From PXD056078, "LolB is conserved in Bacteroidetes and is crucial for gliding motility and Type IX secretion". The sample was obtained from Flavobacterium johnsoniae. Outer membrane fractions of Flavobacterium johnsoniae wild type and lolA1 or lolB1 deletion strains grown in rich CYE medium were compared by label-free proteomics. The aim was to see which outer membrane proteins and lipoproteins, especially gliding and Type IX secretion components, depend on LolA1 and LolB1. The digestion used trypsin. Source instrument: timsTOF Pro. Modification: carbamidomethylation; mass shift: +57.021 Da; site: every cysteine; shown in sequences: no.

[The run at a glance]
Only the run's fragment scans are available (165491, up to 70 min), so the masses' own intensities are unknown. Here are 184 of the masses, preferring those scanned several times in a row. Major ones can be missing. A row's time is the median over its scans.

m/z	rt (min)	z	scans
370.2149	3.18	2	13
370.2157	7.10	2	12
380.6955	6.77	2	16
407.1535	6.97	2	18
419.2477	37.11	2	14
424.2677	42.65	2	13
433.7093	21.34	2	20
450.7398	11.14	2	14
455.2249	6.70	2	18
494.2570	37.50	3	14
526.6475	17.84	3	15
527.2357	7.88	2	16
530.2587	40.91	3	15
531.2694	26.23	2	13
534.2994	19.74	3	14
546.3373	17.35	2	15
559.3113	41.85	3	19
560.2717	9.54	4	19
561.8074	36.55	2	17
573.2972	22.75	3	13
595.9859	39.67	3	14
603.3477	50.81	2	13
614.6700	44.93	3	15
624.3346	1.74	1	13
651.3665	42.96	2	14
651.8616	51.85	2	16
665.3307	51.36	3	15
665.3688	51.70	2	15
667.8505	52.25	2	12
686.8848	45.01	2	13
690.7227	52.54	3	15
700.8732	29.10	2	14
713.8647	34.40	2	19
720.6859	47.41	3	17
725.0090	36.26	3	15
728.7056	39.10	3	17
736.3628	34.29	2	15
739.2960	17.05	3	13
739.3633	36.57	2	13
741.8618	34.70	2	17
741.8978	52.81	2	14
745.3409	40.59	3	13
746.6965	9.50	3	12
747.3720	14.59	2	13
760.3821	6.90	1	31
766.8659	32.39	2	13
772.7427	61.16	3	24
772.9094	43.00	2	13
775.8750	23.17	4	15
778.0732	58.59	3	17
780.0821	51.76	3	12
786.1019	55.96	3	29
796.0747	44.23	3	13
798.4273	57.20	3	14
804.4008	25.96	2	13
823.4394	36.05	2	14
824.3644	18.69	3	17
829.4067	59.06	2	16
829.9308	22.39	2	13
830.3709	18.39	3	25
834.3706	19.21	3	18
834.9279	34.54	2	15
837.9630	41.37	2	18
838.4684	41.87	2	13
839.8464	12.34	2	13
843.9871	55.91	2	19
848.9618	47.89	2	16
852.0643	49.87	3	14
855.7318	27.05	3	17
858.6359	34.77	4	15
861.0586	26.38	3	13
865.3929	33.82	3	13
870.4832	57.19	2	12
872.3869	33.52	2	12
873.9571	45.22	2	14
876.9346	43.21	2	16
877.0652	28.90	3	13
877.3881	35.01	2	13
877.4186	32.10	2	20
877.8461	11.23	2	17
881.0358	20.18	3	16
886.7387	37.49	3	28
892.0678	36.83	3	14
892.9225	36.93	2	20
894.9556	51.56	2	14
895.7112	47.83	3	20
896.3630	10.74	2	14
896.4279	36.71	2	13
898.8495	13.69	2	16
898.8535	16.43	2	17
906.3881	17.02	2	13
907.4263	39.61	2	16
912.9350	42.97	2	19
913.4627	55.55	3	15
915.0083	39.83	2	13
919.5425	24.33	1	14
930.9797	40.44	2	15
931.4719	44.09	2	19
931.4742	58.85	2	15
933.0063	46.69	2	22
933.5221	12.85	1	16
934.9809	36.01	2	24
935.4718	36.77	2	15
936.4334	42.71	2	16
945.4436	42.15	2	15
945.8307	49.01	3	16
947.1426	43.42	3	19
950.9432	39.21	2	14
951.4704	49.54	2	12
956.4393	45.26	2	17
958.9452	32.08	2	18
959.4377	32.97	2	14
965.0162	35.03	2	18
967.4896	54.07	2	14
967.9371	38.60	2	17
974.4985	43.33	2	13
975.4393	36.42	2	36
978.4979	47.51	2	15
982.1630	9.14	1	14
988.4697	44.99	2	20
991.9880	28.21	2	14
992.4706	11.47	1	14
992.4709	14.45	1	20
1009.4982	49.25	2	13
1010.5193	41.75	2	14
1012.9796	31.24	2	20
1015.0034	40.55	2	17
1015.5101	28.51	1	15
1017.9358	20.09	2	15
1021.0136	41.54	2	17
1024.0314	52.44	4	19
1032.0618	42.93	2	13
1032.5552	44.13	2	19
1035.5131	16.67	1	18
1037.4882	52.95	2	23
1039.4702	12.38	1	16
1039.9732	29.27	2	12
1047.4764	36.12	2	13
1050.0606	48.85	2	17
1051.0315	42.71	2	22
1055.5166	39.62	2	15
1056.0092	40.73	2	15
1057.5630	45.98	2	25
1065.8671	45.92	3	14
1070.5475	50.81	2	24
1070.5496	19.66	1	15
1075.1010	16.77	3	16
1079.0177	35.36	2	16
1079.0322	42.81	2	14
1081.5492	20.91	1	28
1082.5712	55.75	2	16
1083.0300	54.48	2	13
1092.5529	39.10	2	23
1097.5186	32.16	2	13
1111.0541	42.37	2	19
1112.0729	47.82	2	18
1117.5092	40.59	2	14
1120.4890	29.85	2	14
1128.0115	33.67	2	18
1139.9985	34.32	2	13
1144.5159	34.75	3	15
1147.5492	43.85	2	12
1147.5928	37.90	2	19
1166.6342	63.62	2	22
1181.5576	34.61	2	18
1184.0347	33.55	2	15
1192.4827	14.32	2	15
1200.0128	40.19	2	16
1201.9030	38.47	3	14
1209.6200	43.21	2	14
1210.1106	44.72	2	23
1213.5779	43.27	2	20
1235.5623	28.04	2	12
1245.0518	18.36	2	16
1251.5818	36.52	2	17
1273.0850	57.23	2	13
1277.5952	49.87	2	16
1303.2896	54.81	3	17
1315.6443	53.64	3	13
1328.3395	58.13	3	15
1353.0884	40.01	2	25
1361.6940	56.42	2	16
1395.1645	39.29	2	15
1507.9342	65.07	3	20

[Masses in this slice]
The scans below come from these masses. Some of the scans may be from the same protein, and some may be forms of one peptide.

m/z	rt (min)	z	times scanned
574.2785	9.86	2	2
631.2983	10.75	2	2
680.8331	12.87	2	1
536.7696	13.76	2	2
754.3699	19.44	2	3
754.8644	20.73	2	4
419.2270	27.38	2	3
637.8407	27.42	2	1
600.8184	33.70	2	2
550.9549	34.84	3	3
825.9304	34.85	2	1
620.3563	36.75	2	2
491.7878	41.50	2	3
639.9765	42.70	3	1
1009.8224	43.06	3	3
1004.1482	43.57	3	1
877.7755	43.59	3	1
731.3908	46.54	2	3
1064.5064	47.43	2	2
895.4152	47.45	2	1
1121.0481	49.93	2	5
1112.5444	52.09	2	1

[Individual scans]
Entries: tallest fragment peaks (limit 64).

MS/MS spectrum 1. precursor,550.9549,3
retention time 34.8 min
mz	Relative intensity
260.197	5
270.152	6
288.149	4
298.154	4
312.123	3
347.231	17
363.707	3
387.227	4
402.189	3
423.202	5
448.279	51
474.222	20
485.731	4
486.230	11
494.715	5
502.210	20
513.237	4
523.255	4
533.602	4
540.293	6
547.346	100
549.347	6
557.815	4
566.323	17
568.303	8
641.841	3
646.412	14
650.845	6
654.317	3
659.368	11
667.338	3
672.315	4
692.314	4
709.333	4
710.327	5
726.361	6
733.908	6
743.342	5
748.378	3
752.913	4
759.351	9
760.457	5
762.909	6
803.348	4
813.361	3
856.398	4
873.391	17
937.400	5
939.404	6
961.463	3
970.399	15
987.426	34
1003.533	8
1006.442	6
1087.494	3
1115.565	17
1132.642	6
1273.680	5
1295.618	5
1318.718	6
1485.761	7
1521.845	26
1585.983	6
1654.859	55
Possible peptides:
  EGFWKENNVVTSLK (prob. 0.99)
From: TonB-linked outer membrane protein, SusC/RagA family (SAMN05444388_101374, A0A1M5GE35)
Identified fragments:
  260.197 y2
  347.231 y3
  448.279 y4
  547.346 y5
  646.412 y6
  760.457 y7
  1003.533 y9
  566.323 y10++
  659.368 y11++
  557.815 y10-NH3++
  650.845 y11-NH3++
  502.210 b4-H2O
  759.351 b6-H2O
  873.391 b7-H2O
  987.426 b8-H2O
  494.715 b8-NH3++
  1087.494 b9-NH3
  387.227 int. VVTS
  486.230 int. KENN

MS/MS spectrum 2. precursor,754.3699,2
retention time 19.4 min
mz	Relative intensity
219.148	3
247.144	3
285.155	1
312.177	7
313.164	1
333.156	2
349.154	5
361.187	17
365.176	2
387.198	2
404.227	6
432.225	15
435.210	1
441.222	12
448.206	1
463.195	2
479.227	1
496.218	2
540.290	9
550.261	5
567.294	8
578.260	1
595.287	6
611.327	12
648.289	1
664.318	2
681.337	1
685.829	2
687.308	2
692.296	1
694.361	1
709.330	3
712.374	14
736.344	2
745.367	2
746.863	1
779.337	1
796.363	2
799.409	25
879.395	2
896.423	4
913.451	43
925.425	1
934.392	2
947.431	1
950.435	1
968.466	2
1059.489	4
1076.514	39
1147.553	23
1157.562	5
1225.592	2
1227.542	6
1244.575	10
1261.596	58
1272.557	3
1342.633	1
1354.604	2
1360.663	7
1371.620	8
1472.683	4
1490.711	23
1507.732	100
Possible peptides:
  FVNAYNSTAVEHR (prob. 0.99)
From: TonB-linked outer membrane protein, SusC/RagA family (SAMN05444388_101374, A0A1M5GE35)
Identified fragments:
  312.177 y2
  441.222 y3
  540.290 y4
  611.327 y5
  712.374 y6
  799.409 y7
  913.451 y8
  1076.514 y9
  1147.553 y10
  1261.596 y11
  1360.663 y12
  247.144 b2
  361.187 b3
  432.225 b4
  595.287 b5
  709.330 b6
  796.363 b7
  694.361 y6-H2O
  896.423 y8-NH3
  1059.489 y9-NH3
  1244.575 y11-NH3
  578.260 b5-NH3
  779.337 b7-NH3
  879.395 b8-H2O
  950.435 b9-H2O
  219.148 a2
  404.227 a4
  567.294 a5
  681.337 a6
  745.367 parent-H2O++
  1507.732 parent
  285.155 int. VNA
  349.154 int. NAY
  463.195 int. NAYN

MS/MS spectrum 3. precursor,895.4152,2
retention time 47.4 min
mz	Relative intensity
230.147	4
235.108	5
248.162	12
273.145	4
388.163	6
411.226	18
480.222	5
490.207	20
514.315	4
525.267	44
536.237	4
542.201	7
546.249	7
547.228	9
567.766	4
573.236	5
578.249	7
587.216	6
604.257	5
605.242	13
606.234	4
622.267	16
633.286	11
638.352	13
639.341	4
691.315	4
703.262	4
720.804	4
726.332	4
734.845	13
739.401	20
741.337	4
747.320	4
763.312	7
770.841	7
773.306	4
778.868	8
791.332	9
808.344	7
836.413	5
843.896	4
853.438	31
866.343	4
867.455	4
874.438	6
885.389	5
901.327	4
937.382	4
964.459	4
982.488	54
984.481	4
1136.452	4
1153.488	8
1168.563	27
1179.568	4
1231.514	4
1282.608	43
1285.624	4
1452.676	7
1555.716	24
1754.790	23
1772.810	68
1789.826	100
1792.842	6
Possible peptides:
  SFSWNWENTLNYTK (prob. 0.99)
From: TonB-linked outer membrane protein, SusC/RagA family (SAMN05444388_101374, A0A1M5GE35)
Identified fragments:
  248.162 y2
  411.226 y3
  525.267 y4
  638.352 y5
  739.401 y6
  853.438 y7
  982.488 y8
  1168.563 y9
  1282.608 y10
  734.845 y11++
  1555.716 y12
  235.108 b2
  622.267 b5
  808.344 b6
  937.382 b7
  230.147 y2-H2O
  836.413 y7-NH3
  633.286 y10-NH3++
  726.332 y11-NH3++
  490.207 b4-H2O
  604.257 b5-H2O
  605.242 b5-NH3
  1789.826 parent
  388.163 int. SWN

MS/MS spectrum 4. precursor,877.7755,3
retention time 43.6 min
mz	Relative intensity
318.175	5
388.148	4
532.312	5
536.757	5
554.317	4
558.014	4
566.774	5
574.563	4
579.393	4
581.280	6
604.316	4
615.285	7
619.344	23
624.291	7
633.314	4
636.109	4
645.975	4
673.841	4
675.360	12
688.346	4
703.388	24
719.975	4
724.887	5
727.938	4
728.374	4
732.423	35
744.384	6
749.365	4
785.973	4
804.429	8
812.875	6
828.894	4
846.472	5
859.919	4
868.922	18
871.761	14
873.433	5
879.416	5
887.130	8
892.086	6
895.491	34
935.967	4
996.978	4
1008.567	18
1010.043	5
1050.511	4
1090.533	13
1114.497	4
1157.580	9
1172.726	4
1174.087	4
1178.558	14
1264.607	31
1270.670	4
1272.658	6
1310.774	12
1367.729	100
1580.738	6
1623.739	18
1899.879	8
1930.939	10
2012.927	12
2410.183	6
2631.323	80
Possible peptides:
  IRGGYGVTGNDSSPDFLYLSTIGNK (prob. 0.99)
From: TonB-linked outer membrane protein, SusC/RagA family (SAMN05444388_101374, A0A1M5GE35)
Identified fragments:
  318.175 y3
  532.312 y5
  619.344 y6
  732.423 y7
  895.491 y8
  1008.567 y9
  1270.670 y11
  1367.729 y12
  828.894 y15++
  604.316 b6
  703.388 b7
  804.429 b8
  1090.533 b11
  1264.607 b13
  1623.739 b16
  868.922 b17++
  1899.879 b18
  1050.511 b20++
  1157.580 b22++
  675.360 y12-H2O++
  536.757 b11-H2O++
  624.291 b13-NH3++
  859.919 b17-H2O++
  871.761 parent-H2O+++
  2631.323 parent
  388.148 int. TGND

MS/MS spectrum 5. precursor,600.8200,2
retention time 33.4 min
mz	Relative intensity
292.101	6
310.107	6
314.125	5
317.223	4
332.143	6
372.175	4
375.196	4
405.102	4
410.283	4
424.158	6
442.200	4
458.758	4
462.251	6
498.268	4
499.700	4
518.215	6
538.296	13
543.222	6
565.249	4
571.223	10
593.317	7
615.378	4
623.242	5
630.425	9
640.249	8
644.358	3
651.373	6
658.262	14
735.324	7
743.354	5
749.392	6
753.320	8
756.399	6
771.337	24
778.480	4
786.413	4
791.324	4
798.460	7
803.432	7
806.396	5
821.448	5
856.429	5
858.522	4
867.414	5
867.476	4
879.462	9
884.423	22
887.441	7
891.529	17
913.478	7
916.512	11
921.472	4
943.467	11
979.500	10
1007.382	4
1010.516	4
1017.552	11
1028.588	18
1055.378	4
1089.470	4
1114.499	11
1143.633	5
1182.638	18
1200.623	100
Possible peptides:
  GDHNFSILIGK (prob. 0.99)
From: TonB-linked outer membrane protein, SusC/RagA family (SAMN05444388_101374, A0A1M5GE35)
Identified fragments:
  317.223 y3
  630.425 y6
  891.529 y8
  1028.588 y9
  1143.633 y10
  424.158 b4
  571.223 b5
  658.262 b6
  771.337 b7
  884.423 b8
  292.101 b3-H2O
  640.249 b6-H2O
  753.320 b7-H2O
  867.414 b8-NH3
  979.500 b9-H2O
  856.429 a8

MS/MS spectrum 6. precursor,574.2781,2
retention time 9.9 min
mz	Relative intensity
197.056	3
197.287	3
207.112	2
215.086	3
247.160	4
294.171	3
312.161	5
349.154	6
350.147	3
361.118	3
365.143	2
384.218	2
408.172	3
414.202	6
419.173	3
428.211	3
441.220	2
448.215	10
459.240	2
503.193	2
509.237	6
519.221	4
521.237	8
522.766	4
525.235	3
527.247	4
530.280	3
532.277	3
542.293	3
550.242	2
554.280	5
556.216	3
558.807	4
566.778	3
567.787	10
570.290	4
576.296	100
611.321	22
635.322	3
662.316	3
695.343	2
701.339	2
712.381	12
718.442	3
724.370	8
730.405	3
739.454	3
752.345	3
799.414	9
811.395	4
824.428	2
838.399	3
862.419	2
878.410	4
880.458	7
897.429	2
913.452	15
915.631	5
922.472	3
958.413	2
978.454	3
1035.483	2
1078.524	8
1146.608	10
Relative to scan 2, the neutral mass is about 360.18 Da lighter. Recurring here: scan 2's y3, y5, y6, y7 and y8. Shifted by that mass: that scan's b6 to 349.154 (b3 here).
Possible peptides:
  AYNSTAVEHR (prob. 0.99)
From: TonB-linked outer membrane protein, SusC/RagA family (SAMN05444388_101374, A0A1M5GE35)
Identified fragments:
  441.220 y3
  611.321 y5
  712.381 y6
  799.414 y7
  913.452 y8
  349.154 b3
  294.171 y2-H2O
  695.343 y6-NH3
  448.215 y8-H2O++
  519.221 b5-H2O
  207.112 a2

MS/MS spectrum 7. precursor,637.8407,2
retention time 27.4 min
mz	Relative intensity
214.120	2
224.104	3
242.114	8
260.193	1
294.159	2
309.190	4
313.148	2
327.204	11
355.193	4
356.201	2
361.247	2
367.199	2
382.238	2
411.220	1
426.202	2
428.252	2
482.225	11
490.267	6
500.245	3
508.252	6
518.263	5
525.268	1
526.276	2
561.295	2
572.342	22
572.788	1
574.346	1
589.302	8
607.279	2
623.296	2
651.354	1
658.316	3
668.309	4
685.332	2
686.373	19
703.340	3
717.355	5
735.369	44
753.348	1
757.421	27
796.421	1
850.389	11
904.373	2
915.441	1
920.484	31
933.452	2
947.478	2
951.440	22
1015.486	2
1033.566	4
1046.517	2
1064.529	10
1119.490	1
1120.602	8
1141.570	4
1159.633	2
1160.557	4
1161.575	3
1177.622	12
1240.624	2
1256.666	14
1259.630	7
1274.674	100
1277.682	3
Possible peptides:
  PGSIYANPNTLK (prob. 0.99)
From: TonB-linked outer membrane protein, SusC/RagA family (SAMN05444388_101374, A0A1M5GE35)
Identified fragments:
  260.193 y2
  361.247 y3
  572.342 y5
  686.373 y6
  757.421 y7
  920.484 y8
  1033.566 y9
  1120.602 y10
  1177.622 y11
  242.114 b3
  355.193 b4
  518.263 b5
  589.302 b6
  703.340 b7
  1015.486 b10
  224.104 b3-H2O
  500.245 b5-H2O
  685.332 b7-H2O
  214.120 a3
  327.204 a4
  490.267 a5
  1274.674 parent

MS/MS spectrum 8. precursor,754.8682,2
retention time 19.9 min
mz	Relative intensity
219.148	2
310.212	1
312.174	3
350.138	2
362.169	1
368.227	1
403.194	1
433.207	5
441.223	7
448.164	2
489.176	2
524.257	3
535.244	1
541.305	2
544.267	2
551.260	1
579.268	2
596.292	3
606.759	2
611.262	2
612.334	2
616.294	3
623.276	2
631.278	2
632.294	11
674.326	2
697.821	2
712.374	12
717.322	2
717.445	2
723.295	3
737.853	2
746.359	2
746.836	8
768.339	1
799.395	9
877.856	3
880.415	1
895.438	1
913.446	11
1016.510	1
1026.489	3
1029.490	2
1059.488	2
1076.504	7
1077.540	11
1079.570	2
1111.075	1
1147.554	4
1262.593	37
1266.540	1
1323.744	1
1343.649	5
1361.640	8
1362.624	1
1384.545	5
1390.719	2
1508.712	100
Against scan 2, this peptide measures about 1.00 Da heavier. The peaks in common include scan 2's y2, y3, y6, y7, y8, y9 and y10. Shifted by that mass: that scan's y11 to 1262.593, y12 to 1361.640.
Possible peptides:
  FVN(deam)AYNSTAVEHR (prob. 0.99)
From: TonB-linked outer membrane protein, SusC/RagA family (SAMN05444388_101374, A0A1M5GE35)
Identified fragments:
  312.174 y2
  441.223 y3
  712.374 y6
  799.395 y7
  913.446 y8
  1076.504 y9
  1147.554 y10
  1262.593 y11
  1361.640 y12
  362.169 b3
  433.207 b4
  895.438 y8-H2O
  1059.488 y9-NH3
  623.276 y11-NH3++
  1343.649 y12-H2O
  219.148 a2
  746.359 parent-NH3++
  1508.712 parent

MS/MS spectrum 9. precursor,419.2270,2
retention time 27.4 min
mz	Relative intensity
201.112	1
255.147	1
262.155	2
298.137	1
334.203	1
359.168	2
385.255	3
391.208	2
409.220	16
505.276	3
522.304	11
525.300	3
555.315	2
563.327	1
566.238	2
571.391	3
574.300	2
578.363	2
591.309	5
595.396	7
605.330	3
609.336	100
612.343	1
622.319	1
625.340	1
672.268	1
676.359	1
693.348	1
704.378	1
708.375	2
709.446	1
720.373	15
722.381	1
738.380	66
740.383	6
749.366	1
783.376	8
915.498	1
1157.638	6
Possible peptides:
  VESLFSR (prob. 0.99)
From: TonB-linked outer membrane protein, SusC/RagA family (SAMN05444388_101374, A0A1M5GE35)
Identified fragments:
  409.220 y3
  522.304 y4
  609.336 y5
  738.380 y6
  391.208 y3-H2O
  505.276 y4-NH3
  720.373 y6-H2O
  298.137 b3-H2O

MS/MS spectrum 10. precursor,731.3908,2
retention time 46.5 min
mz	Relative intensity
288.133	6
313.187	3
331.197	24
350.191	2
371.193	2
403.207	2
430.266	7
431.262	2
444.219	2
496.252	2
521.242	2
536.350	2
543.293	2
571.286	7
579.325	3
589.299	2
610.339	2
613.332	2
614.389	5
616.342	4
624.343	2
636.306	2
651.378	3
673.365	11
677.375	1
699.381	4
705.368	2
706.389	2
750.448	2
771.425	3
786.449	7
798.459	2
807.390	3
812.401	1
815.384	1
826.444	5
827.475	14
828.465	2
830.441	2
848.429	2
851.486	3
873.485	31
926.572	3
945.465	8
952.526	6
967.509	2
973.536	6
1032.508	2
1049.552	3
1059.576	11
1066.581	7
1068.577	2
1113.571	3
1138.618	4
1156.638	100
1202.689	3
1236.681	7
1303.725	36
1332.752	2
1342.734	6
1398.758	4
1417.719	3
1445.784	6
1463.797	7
Possible peptides:
  GTFPSVSLGWVPSK (prob. 0.99)
From: TonB-linked outer membrane protein, SusC/RagA family (SAMN05444388_101374, A0A1M5GE35)
Identified fragments:
  331.197 y3
  430.266 y4
  616.342 y5
  673.365 y6
  786.449 y7
  873.485 y8
  1059.576 y10
  1156.638 y11
  1303.725 y12
  589.299 b6
  1032.508 b10
  313.187 y3-H2O
  1138.618 y11-H2O
  288.133 b3-H2O
  571.286 b6-H2O
  1113.571 b11-H2O
  371.193 int. PSVS

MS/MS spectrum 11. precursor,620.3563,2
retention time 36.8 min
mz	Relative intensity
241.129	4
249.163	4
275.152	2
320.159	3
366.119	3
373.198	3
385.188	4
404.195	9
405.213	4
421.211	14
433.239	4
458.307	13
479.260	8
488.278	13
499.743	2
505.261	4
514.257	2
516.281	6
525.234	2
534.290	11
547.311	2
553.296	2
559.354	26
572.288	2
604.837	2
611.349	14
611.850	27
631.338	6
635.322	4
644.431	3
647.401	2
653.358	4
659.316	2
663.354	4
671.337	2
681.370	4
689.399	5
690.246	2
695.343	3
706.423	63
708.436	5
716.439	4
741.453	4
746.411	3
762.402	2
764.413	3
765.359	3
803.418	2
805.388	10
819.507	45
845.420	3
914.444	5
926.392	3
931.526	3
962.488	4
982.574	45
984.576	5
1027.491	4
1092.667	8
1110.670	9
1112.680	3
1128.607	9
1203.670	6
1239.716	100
Possible peptides:
  EKYIFTGIIR (prob. 0.99)
From: TonB-linked outer membrane protein, SusC/RagA family (SAMN05444388_101374, A0A1M5GE35)
Identified fragments:
  458.307 y4
  559.354 y5
  706.423 y6
  819.507 y7
  982.574 y8
  1110.670 y9
  421.211 b3
  534.290 b4
  689.399 y6-NH3
  1092.667 y9-H2O
  516.281 b4-H2O
  663.354 b5-H2O
  611.349 parent-H2O++
  611.850 parent-NH3++

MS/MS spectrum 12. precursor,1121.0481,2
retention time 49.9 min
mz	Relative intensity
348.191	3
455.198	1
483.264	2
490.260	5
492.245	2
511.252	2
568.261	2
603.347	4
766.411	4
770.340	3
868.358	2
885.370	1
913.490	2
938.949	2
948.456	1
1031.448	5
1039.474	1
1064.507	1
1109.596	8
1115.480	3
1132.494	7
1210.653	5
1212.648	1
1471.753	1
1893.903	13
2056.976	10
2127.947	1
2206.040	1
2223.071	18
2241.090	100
Possible peptides:
  LAYYGSDNFTPVFYLNGATK (prob. 0.99)
From: TonB-linked outer membrane protein, SusC/RagA family (SAMN05444388_101374, A0A1M5GE35)
Identified fragments:
  490.260 y5
  603.347 y6
  766.411 y7
  913.490 y8
  1109.596 y10
  1210.653 y11
  1471.753 y13
  1893.903 y17
  2056.976 y18
  1064.507 y19++
  348.191 b3
  511.252 b4
  770.340 b7
  1031.448 b9
  1132.494 b10
  938.949 y17-NH3++
  1115.480 b10-NH3
  483.264 a4
  2241.090 parent

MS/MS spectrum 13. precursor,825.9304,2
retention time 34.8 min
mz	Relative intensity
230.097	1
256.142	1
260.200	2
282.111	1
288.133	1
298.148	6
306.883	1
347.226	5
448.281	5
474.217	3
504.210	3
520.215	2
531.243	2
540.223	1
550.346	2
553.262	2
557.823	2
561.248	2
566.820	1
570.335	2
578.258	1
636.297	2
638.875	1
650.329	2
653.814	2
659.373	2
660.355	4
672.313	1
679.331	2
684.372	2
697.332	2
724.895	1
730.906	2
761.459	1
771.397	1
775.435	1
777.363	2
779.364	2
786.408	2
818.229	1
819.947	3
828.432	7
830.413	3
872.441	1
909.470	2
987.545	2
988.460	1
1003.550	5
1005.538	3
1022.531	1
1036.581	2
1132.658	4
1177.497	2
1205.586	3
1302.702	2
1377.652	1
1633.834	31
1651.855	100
The same neutral mass as scan 1, in a different charge state and at about the same time. The peaks in common include that scan's y2, y3, y4, y9 and y11++.
Possible peptides:
  EGFWKENNVVTSLK (prob. 0.90)
From: TonB-linked outer membrane protein, SusC/RagA family (SAMN05444388_101374, A0A1M5GE35)
Identified fragments:
  260.200 y2
  347.226 y3
  448.281 y4
  1003.550 y9
  659.373 y11++
  520.215 b4
  777.363 b6
  557.823 y10-NH3++

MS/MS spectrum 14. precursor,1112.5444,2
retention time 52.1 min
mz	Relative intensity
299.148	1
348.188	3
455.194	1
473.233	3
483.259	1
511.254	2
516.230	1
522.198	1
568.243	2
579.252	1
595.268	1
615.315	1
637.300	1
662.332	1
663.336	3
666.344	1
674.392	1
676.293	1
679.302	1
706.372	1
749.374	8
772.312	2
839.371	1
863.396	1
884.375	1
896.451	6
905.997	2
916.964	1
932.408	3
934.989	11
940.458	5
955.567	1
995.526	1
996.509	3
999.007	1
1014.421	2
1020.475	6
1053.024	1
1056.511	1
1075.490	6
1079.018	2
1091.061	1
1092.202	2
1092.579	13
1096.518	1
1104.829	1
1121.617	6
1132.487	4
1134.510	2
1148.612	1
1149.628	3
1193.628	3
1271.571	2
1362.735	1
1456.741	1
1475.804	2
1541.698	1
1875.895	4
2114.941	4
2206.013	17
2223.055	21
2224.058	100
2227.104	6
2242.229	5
Relative to scan 12, this peptide measures about 17.01 Da lighter. Recurring here: that scan's b3, b4 and b10. Moved by the same mass: that scan's y10 to 1092.579, y11 to 1193.628.
Possible peptides:
  LAYYGSDNFTPVFYLN(-nh3)GATK (prob. 0.60)
  something unlisted (prob. 0.40)
From: TonB-linked outer membrane protein, SusC/RagA family (SAMN05444388_101374, A0A1M5GE35), if the peptide is right
Identified fragments:
  473.233 y5
  749.374 y7
  896.451 y8
  995.526 y9
  1092.579 y10
  1193.628 y11
  1020.475 y18++
  348.188 b3
  511.254 b4
  884.375 b8
  1132.487 b10
  662.332 y12-NH3++
  637.300 b6-H2O
  1014.421 b9-NH3
  483.259 a4
  2224.058 parent

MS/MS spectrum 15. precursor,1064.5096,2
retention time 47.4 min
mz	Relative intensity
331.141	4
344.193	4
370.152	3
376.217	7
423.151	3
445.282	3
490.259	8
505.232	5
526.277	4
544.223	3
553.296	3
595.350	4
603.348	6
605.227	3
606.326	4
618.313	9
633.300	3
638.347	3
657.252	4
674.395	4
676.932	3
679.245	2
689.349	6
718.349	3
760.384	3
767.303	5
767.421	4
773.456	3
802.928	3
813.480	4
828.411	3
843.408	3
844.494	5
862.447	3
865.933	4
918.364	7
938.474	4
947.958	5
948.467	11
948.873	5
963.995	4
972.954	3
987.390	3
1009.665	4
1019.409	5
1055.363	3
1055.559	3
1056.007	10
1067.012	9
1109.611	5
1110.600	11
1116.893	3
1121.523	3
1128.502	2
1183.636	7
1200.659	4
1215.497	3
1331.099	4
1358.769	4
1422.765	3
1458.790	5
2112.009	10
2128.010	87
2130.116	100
Relative to scan 12, this peptide measures about 113.08 Da lighter. Shared peaks include that scan's y5, y6 and y10. Moved by the same mass: that scan's b7 to 657.252 (b6 here), b9 to 918.364 (b8 here), b10 to 1019.409 (b9 here).
Possible peptides:
  AYYGSDNFTPVFYLNGATK (prob. 0.85)
  something unlisted (prob. 0.15)
From: TonB-linked outer membrane protein, SusC/RagA family (SAMN05444388_101374, A0A1M5GE35)
Identified fragments:
  376.217 y4
  490.259 y5
  603.348 y6
  1109.611 y10
  865.933 y16++
  657.252 b6
  918.364 b8
  1019.409 b9
  828.411 y15-H2O++
  1056.007 parent-NH3++
  2128.010 parent

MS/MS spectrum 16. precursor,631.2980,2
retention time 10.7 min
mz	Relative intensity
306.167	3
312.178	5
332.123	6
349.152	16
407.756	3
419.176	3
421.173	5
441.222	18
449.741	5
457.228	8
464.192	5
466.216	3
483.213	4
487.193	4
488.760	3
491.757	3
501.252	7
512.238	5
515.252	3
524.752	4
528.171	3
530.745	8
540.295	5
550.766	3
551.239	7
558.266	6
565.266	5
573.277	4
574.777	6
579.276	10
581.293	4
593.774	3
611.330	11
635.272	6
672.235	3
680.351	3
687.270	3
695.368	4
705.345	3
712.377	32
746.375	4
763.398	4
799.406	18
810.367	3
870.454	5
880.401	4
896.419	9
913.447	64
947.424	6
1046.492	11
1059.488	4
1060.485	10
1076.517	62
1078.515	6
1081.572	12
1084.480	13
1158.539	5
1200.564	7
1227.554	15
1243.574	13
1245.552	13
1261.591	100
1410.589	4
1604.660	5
Relative to scan 6, this peptide measures about 114.04 Da heavier. The peaks in common include that scan's y3, y5, y6, y7 and y8.
Possible peptides:
  NAYNSTAVEHR (prob. 0.99)
From: TonB-linked outer membrane protein, SusC/RagA family (SAMN05444388_101374, A0A1M5GE35)
Identified fragments:
  312.178 y2
  441.222 y3
  540.295 y4
  611.330 y5
  306.167 y5++
  712.377 y6
  799.406 y7
  913.447 y8
  457.228 y8++
  1076.517 y9
  349.152 b3
  896.419 y8-NH3
  1059.488 y9-NH3
  565.266 y10-H2O++
  332.123 b3-NH3
  1261.591 parent

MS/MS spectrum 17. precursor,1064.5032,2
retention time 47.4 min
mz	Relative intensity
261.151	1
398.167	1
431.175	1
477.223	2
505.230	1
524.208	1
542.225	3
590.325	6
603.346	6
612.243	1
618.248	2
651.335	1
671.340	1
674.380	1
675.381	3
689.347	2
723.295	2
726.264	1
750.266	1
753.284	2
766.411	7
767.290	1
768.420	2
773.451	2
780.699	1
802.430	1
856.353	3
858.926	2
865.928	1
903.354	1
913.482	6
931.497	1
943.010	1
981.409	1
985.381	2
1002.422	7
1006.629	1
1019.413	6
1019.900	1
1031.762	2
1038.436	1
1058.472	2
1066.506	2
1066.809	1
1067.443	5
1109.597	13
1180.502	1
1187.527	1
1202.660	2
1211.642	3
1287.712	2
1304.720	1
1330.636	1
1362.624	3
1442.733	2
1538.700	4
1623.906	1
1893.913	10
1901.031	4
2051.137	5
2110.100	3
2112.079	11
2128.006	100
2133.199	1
The same precursor as scan 15 and at about the same time. The peaks in common include scan 15's b9, y6, y10 and y16++.
Possible peptides:
  AYYGSDNFTPVFYLNGATK (prob. 0.90)
From: TonB-linked outer membrane protein, SusC/RagA family (SAMN05444388_101374, A0A1M5GE35)
Identified fragments:
  603.346 y6
  766.411 y7
  913.482 y8
  1109.597 y10
  865.928 y16++
  1893.913 y17
  398.167 b3
  542.225 b5
  1019.413 b9
  1362.624 b12
  524.208 b5-H2O
  753.284 b7-H2O
  2128.006 parent

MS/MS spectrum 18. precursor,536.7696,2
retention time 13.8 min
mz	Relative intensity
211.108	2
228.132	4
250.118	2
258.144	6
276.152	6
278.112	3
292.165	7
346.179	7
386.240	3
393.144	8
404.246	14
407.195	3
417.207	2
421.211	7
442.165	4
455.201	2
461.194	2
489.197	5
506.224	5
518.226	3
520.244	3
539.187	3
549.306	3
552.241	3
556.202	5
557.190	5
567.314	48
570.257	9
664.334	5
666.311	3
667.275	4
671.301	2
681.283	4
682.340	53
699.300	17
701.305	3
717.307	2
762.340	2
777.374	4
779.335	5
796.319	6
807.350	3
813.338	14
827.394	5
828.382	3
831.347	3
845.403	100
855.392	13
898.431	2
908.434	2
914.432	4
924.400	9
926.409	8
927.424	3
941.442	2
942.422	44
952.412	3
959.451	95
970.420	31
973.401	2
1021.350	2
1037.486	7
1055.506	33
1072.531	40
Possible peptides:
  LNYDYKEK (prob. 0.99)
From: TonB-linked outer membrane protein, SusC/RagA family (SAMN05444388_101374, A0A1M5GE35)
Identified fragments:
  276.152 y2
  404.246 y3
  567.314 y4
  682.340 y5
  845.403 y6
  959.451 y7
  228.132 b2
  506.224 b4
  926.409 b7
  258.144 y2-H2O
  386.240 y3-H2O
  549.306 y4-H2O
  664.334 y5-H2O
  827.394 y6-H2O
  828.382 y6-NH3
  941.442 y7-H2O
  942.422 y7-NH3
  211.108 b2-NH3
  489.197 b4-NH3
  455.201 b7-NH3++
  898.431 a7
  1072.531 parent
  250.118 int. NY-CO
  278.112 int. NY
  292.165 int. YK
  407.195 int. DYK
  421.211 int. YKE
  556.202 int. NYDY
  570.257 int. YDYK

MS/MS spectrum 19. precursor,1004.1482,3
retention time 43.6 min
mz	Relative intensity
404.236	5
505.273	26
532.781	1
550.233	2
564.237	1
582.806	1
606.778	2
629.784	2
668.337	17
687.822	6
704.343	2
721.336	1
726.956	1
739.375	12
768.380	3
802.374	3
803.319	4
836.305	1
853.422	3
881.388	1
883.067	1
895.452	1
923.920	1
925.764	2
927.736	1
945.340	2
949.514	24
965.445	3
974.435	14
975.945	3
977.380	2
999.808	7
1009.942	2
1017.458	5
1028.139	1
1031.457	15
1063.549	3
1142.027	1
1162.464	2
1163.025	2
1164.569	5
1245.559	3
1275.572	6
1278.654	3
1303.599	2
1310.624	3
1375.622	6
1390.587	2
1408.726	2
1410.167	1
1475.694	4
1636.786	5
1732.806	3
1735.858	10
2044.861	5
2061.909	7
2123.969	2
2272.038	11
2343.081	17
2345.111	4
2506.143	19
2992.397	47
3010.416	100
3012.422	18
Possible peptides:
  DAN(-nh3)GHYYGISTIVTQENTNPLAYTQTR (prob. 0.25)
  something unlisted (prob. 0.75)
From: TonB-linked outer membrane protein, SusC/RagA family (SAMN05444388_101374, A0A1M5GE35), if the peptide is right
Identified fragments:
  505.273 y4
  668.337 y5
  739.375 y6
  949.514 y8
  1063.549 y9
  582.806 y10++
  1278.654 y11
  704.343 y12++
  768.380 y13++
  1636.786 y14
  1735.858 y15
  1162.464 b11
  1275.572 b12
  687.822 b13++
  1475.694 b14
  802.374 b15++
  1732.806 b16
  923.920 b17++
  974.435 b18++
  2061.909 b19
  1031.457 b19++
  2272.038 b21
  2343.081 b22
  2506.143 b23
  629.784 b12-NH3++
  965.445 b18-H2O++
  2044.861 b19-NH3
  1163.025 b22-H2O++
  1410.167 b26-NH3++
  3010.416 parent

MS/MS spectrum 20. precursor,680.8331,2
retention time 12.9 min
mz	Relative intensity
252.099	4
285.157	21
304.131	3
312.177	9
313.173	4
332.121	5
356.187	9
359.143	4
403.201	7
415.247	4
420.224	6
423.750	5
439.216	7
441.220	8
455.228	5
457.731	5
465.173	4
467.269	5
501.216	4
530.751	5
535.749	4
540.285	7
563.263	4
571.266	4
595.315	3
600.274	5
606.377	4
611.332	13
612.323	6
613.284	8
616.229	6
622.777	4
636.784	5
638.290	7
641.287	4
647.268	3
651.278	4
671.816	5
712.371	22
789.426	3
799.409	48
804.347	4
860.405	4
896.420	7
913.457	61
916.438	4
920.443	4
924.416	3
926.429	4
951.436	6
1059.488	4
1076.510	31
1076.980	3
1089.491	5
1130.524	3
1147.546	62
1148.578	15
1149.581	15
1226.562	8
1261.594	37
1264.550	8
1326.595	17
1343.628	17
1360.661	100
Compared with scan 16, this peptide measures about 99.07 Da heavier. Shared peaks include scan 16's y2, y3, y4, y5, y6, y7, y8 and y9.
Possible peptides:
  VNAYNSTAVEHR (prob. 0.99)
From: TonB-linked outer membrane protein, SusC/RagA family (SAMN05444388_101374, A0A1M5GE35)
Identified fragments:
  312.177 y2
  441.220 y3
  540.285 y4
  611.332 y5
  712.371 y6
  799.409 y7
  913.457 y8
  1076.510 y9
  1147.546 y10
  1261.594 y11
  285.157 b3
  920.443 b9
  896.420 y8-NH3
  1059.488 y9-NH3
  1130.524 y10-NH3
  622.777 y11-NH3++
  804.347 b8-NH3
  671.816 parent-H2O++
  1360.661 parent

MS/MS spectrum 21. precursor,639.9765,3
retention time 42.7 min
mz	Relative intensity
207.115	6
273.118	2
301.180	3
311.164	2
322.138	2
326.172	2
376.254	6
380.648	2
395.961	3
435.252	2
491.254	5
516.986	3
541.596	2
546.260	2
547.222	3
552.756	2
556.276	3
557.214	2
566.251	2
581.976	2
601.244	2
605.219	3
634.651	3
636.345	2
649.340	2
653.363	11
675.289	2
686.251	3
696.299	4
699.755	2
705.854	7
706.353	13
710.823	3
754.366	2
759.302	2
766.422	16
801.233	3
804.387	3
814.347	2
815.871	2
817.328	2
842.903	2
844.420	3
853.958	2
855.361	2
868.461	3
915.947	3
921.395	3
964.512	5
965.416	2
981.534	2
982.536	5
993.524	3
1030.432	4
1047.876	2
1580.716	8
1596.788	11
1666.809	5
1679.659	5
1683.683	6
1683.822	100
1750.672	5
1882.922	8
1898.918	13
Relative to scan 3, this peptide measures about 128.09 Da heavier. Shifted by that mass: scan 3's y2 to 376.254 (y3 here), y4 to 653.363 (y5 here), y7 to 981.534 (y8 here), y12 to 1683.822 (y13 here).
Possible peptides:
  SFSWNWENTLNYTKK (prob. 0.99)
From: TonB-linked outer membrane protein, SusC/RagA family (SAMN05444388_101374, A0A1M5GE35)
Identified fragments:
  376.254 y3
  653.363 y5
  981.534 y8
  705.854 y11++
  1596.788 y12
  1683.822 y13
  915.947 y14++
  322.138 b3
  636.345 y5-NH3
  964.512 y8-NH3
  1666.809 y13-NH3
  207.115 a2

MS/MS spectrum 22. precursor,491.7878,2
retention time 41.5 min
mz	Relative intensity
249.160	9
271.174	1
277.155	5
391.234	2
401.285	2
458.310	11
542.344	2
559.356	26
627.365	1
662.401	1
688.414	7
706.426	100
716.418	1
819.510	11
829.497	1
Against scan 11, this peptide measures about 257.14 Da lighter. Recurring here: scan 11's y4, y5, y6 and y7. Shifted by that mass: scan 11's b4 to 277.155 (b2 here).
Possible peptides:
  YIFTGIIR (prob. 0.99)
From: TonB-linked outer membrane protein, SusC/RagA family (SAMN05444388_101374, A0A1M5GE35)
Identified fragments:
  401.285 y3
  458.310 y4
  559.356 y5
  706.426 y6
  819.510 y7
  277.155 b2
  271.174 y2-NH3
  688.414 y6-H2O
  249.160 a2

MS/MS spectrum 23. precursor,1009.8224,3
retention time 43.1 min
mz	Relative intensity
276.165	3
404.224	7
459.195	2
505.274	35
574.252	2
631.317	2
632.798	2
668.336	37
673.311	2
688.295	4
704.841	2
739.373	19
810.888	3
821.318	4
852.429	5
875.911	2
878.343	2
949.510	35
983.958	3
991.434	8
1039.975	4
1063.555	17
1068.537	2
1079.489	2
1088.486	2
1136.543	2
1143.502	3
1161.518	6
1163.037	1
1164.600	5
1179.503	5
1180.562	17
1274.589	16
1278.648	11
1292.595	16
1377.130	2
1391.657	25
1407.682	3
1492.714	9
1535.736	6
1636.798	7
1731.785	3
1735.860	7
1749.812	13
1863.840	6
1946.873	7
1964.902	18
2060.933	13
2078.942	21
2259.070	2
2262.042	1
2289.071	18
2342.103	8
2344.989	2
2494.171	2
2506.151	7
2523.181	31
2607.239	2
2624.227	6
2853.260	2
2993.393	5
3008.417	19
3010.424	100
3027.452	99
Possible peptides:
  DANGHYYGISTIVTQENTNPLAYTQTR (prob. 0.99)
From: TonB-linked outer membrane protein, SusC/RagA family (SAMN05444388_101374, A0A1M5GE35)
Identified fragments:
  276.165 y2
  404.224 y3
  505.274 y4
  668.336 y5
  739.373 y6
  949.510 y8
  1063.555 y9
  1164.600 y10
  1278.648 y11
  1407.682 y12
  1535.736 y13
  1636.798 y14
  1735.860 y15
  821.318 b7
  878.343 b8
  991.434 b9
  1179.503 b11
  1292.595 b12
  1391.657 b13
  1492.714 b14
  810.888 b15++
  1749.812 b16
  1863.840 b17
  1964.902 b18
  2078.942 b19
  1039.975 b19++
  2289.071 b21
  1180.562 b22++
  2523.181 b23
  2624.227 b24
  631.317 y11-NH3++
  1274.589 b12-H2O
  1731.785 b16-H2O
  1946.873 b18-H2O
  2060.933 b19-H2O
  1079.489 b20-H2O++
  1136.543 b21-NH3++
  2342.103 b22-H2O
  2506.151 b23-NH3
  3027.452 parent

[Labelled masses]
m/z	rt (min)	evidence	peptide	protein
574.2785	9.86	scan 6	AYNSTAVEHR	TonB-linked outer membrane protein, SusC/RagA family (A0A1M5GE35)
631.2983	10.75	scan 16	NAYNSTAVEHR	TonB-linked outer membrane protein, SusC/RagA family (A0A1M5GE35)
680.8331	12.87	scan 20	VNAYNSTAVEHR	TonB-linked outer membrane protein, SusC/RagA family (A0A1M5GE35)
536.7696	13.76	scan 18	LNYDYKEK	TonB-linked outer membrane protein, SusC/RagA family (A0A1M5GE35)
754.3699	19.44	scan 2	FVNAYNSTAVEHR	TonB-linked outer membrane protein, SusC/RagA family (A0A1M5GE35)
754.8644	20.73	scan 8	FVN(deam)AYNSTAVEHR	TonB-linked outer membrane protein, SusC/RagA family (A0A1M5GE35)
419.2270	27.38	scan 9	VESLFSR	TonB-linked outer membrane protein, SusC/RagA family (A0A1M5GE35)
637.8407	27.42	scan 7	PGSIYANPNTLK	TonB-linked outer membrane protein, SusC/RagA family (A0A1M5GE35)
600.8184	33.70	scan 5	GDHNFSILIGK	TonB-linked outer membrane protein, SusC/RagA family (A0A1M5GE35)
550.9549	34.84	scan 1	EGFWKENNVVTSLK	TonB-linked outer membrane protein, SusC/RagA family (A0A1M5GE35)
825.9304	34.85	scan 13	EGFWKENNVVTSLK	TonB-linked outer membrane protein, SusC/RagA family (A0A1M5GE35)
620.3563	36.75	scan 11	EKYIFTGIIR	TonB-linked outer membrane protein, SusC/RagA family (A0A1M5GE35)
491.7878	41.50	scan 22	YIFTGIIR	TonB-linked outer membrane protein, SusC/RagA family (A0A1M5GE35)
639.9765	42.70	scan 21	SFSWNWENTLNYTKK	TonB-linked outer membrane protein, SusC/RagA family (A0A1M5GE35)
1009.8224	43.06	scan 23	DANGHYYGISTIVTQENTNPLAYTQTR	TonB-linked outer membrane protein, SusC/RagA family (A0A1M5GE35)
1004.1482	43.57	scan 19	DAN(-nh3)GHYYGISTIVTQENTNPLAYTQTR (only a guess)	TonB-linked outer membrane protein, SusC/RagA family (A0A1M5GE35), if the peptide is right
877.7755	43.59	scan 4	IRGGYGVTGNDSSPDFLYLSTIGNK	TonB-linked outer membrane protein, SusC/RagA family (A0A1M5GE35)
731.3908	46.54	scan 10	GTFPSVSLGWVPSK	TonB-linked outer membrane protein, SusC/RagA family (A0A1M5GE35)
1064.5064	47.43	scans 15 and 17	AYYGSDNFTPVFYLNGATK	TonB-linked outer membrane protein, SusC/RagA family (A0A1M5GE35)
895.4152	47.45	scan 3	SFSWNWENTLNYTK	TonB-linked outer membrane protein, SusC/RagA family (A0A1M5GE35)
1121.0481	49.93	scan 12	LAYYGSDNFTPVFYLNGATK	TonB-linked outer membrane protein, SusC/RagA family (A0A1M5GE35)
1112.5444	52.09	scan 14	LAYYGSDNFTPVFYLN(-nh3)GATK (uncertain)	TonB-linked outer membrane protein, SusC/RagA family (A0A1M5GE35), if the peptide is right

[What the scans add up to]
- Scans 1, 2, 3, 4, 5, 6, 7, 8, 9, 10, 11, 12, 13, 15, 16, 17, 18, 20, 21, 22 and 23: 18 peptides of TonB-linked outer membrane protein, SusC/RagA family (SAMN05444388_101374, A0A1M5GE35). These scans cover residues 408-446, 480-499, 512-526, 528-538, 576-611 and 625-677 of its 1049 residues. Scans 14 and 19 may belong here too.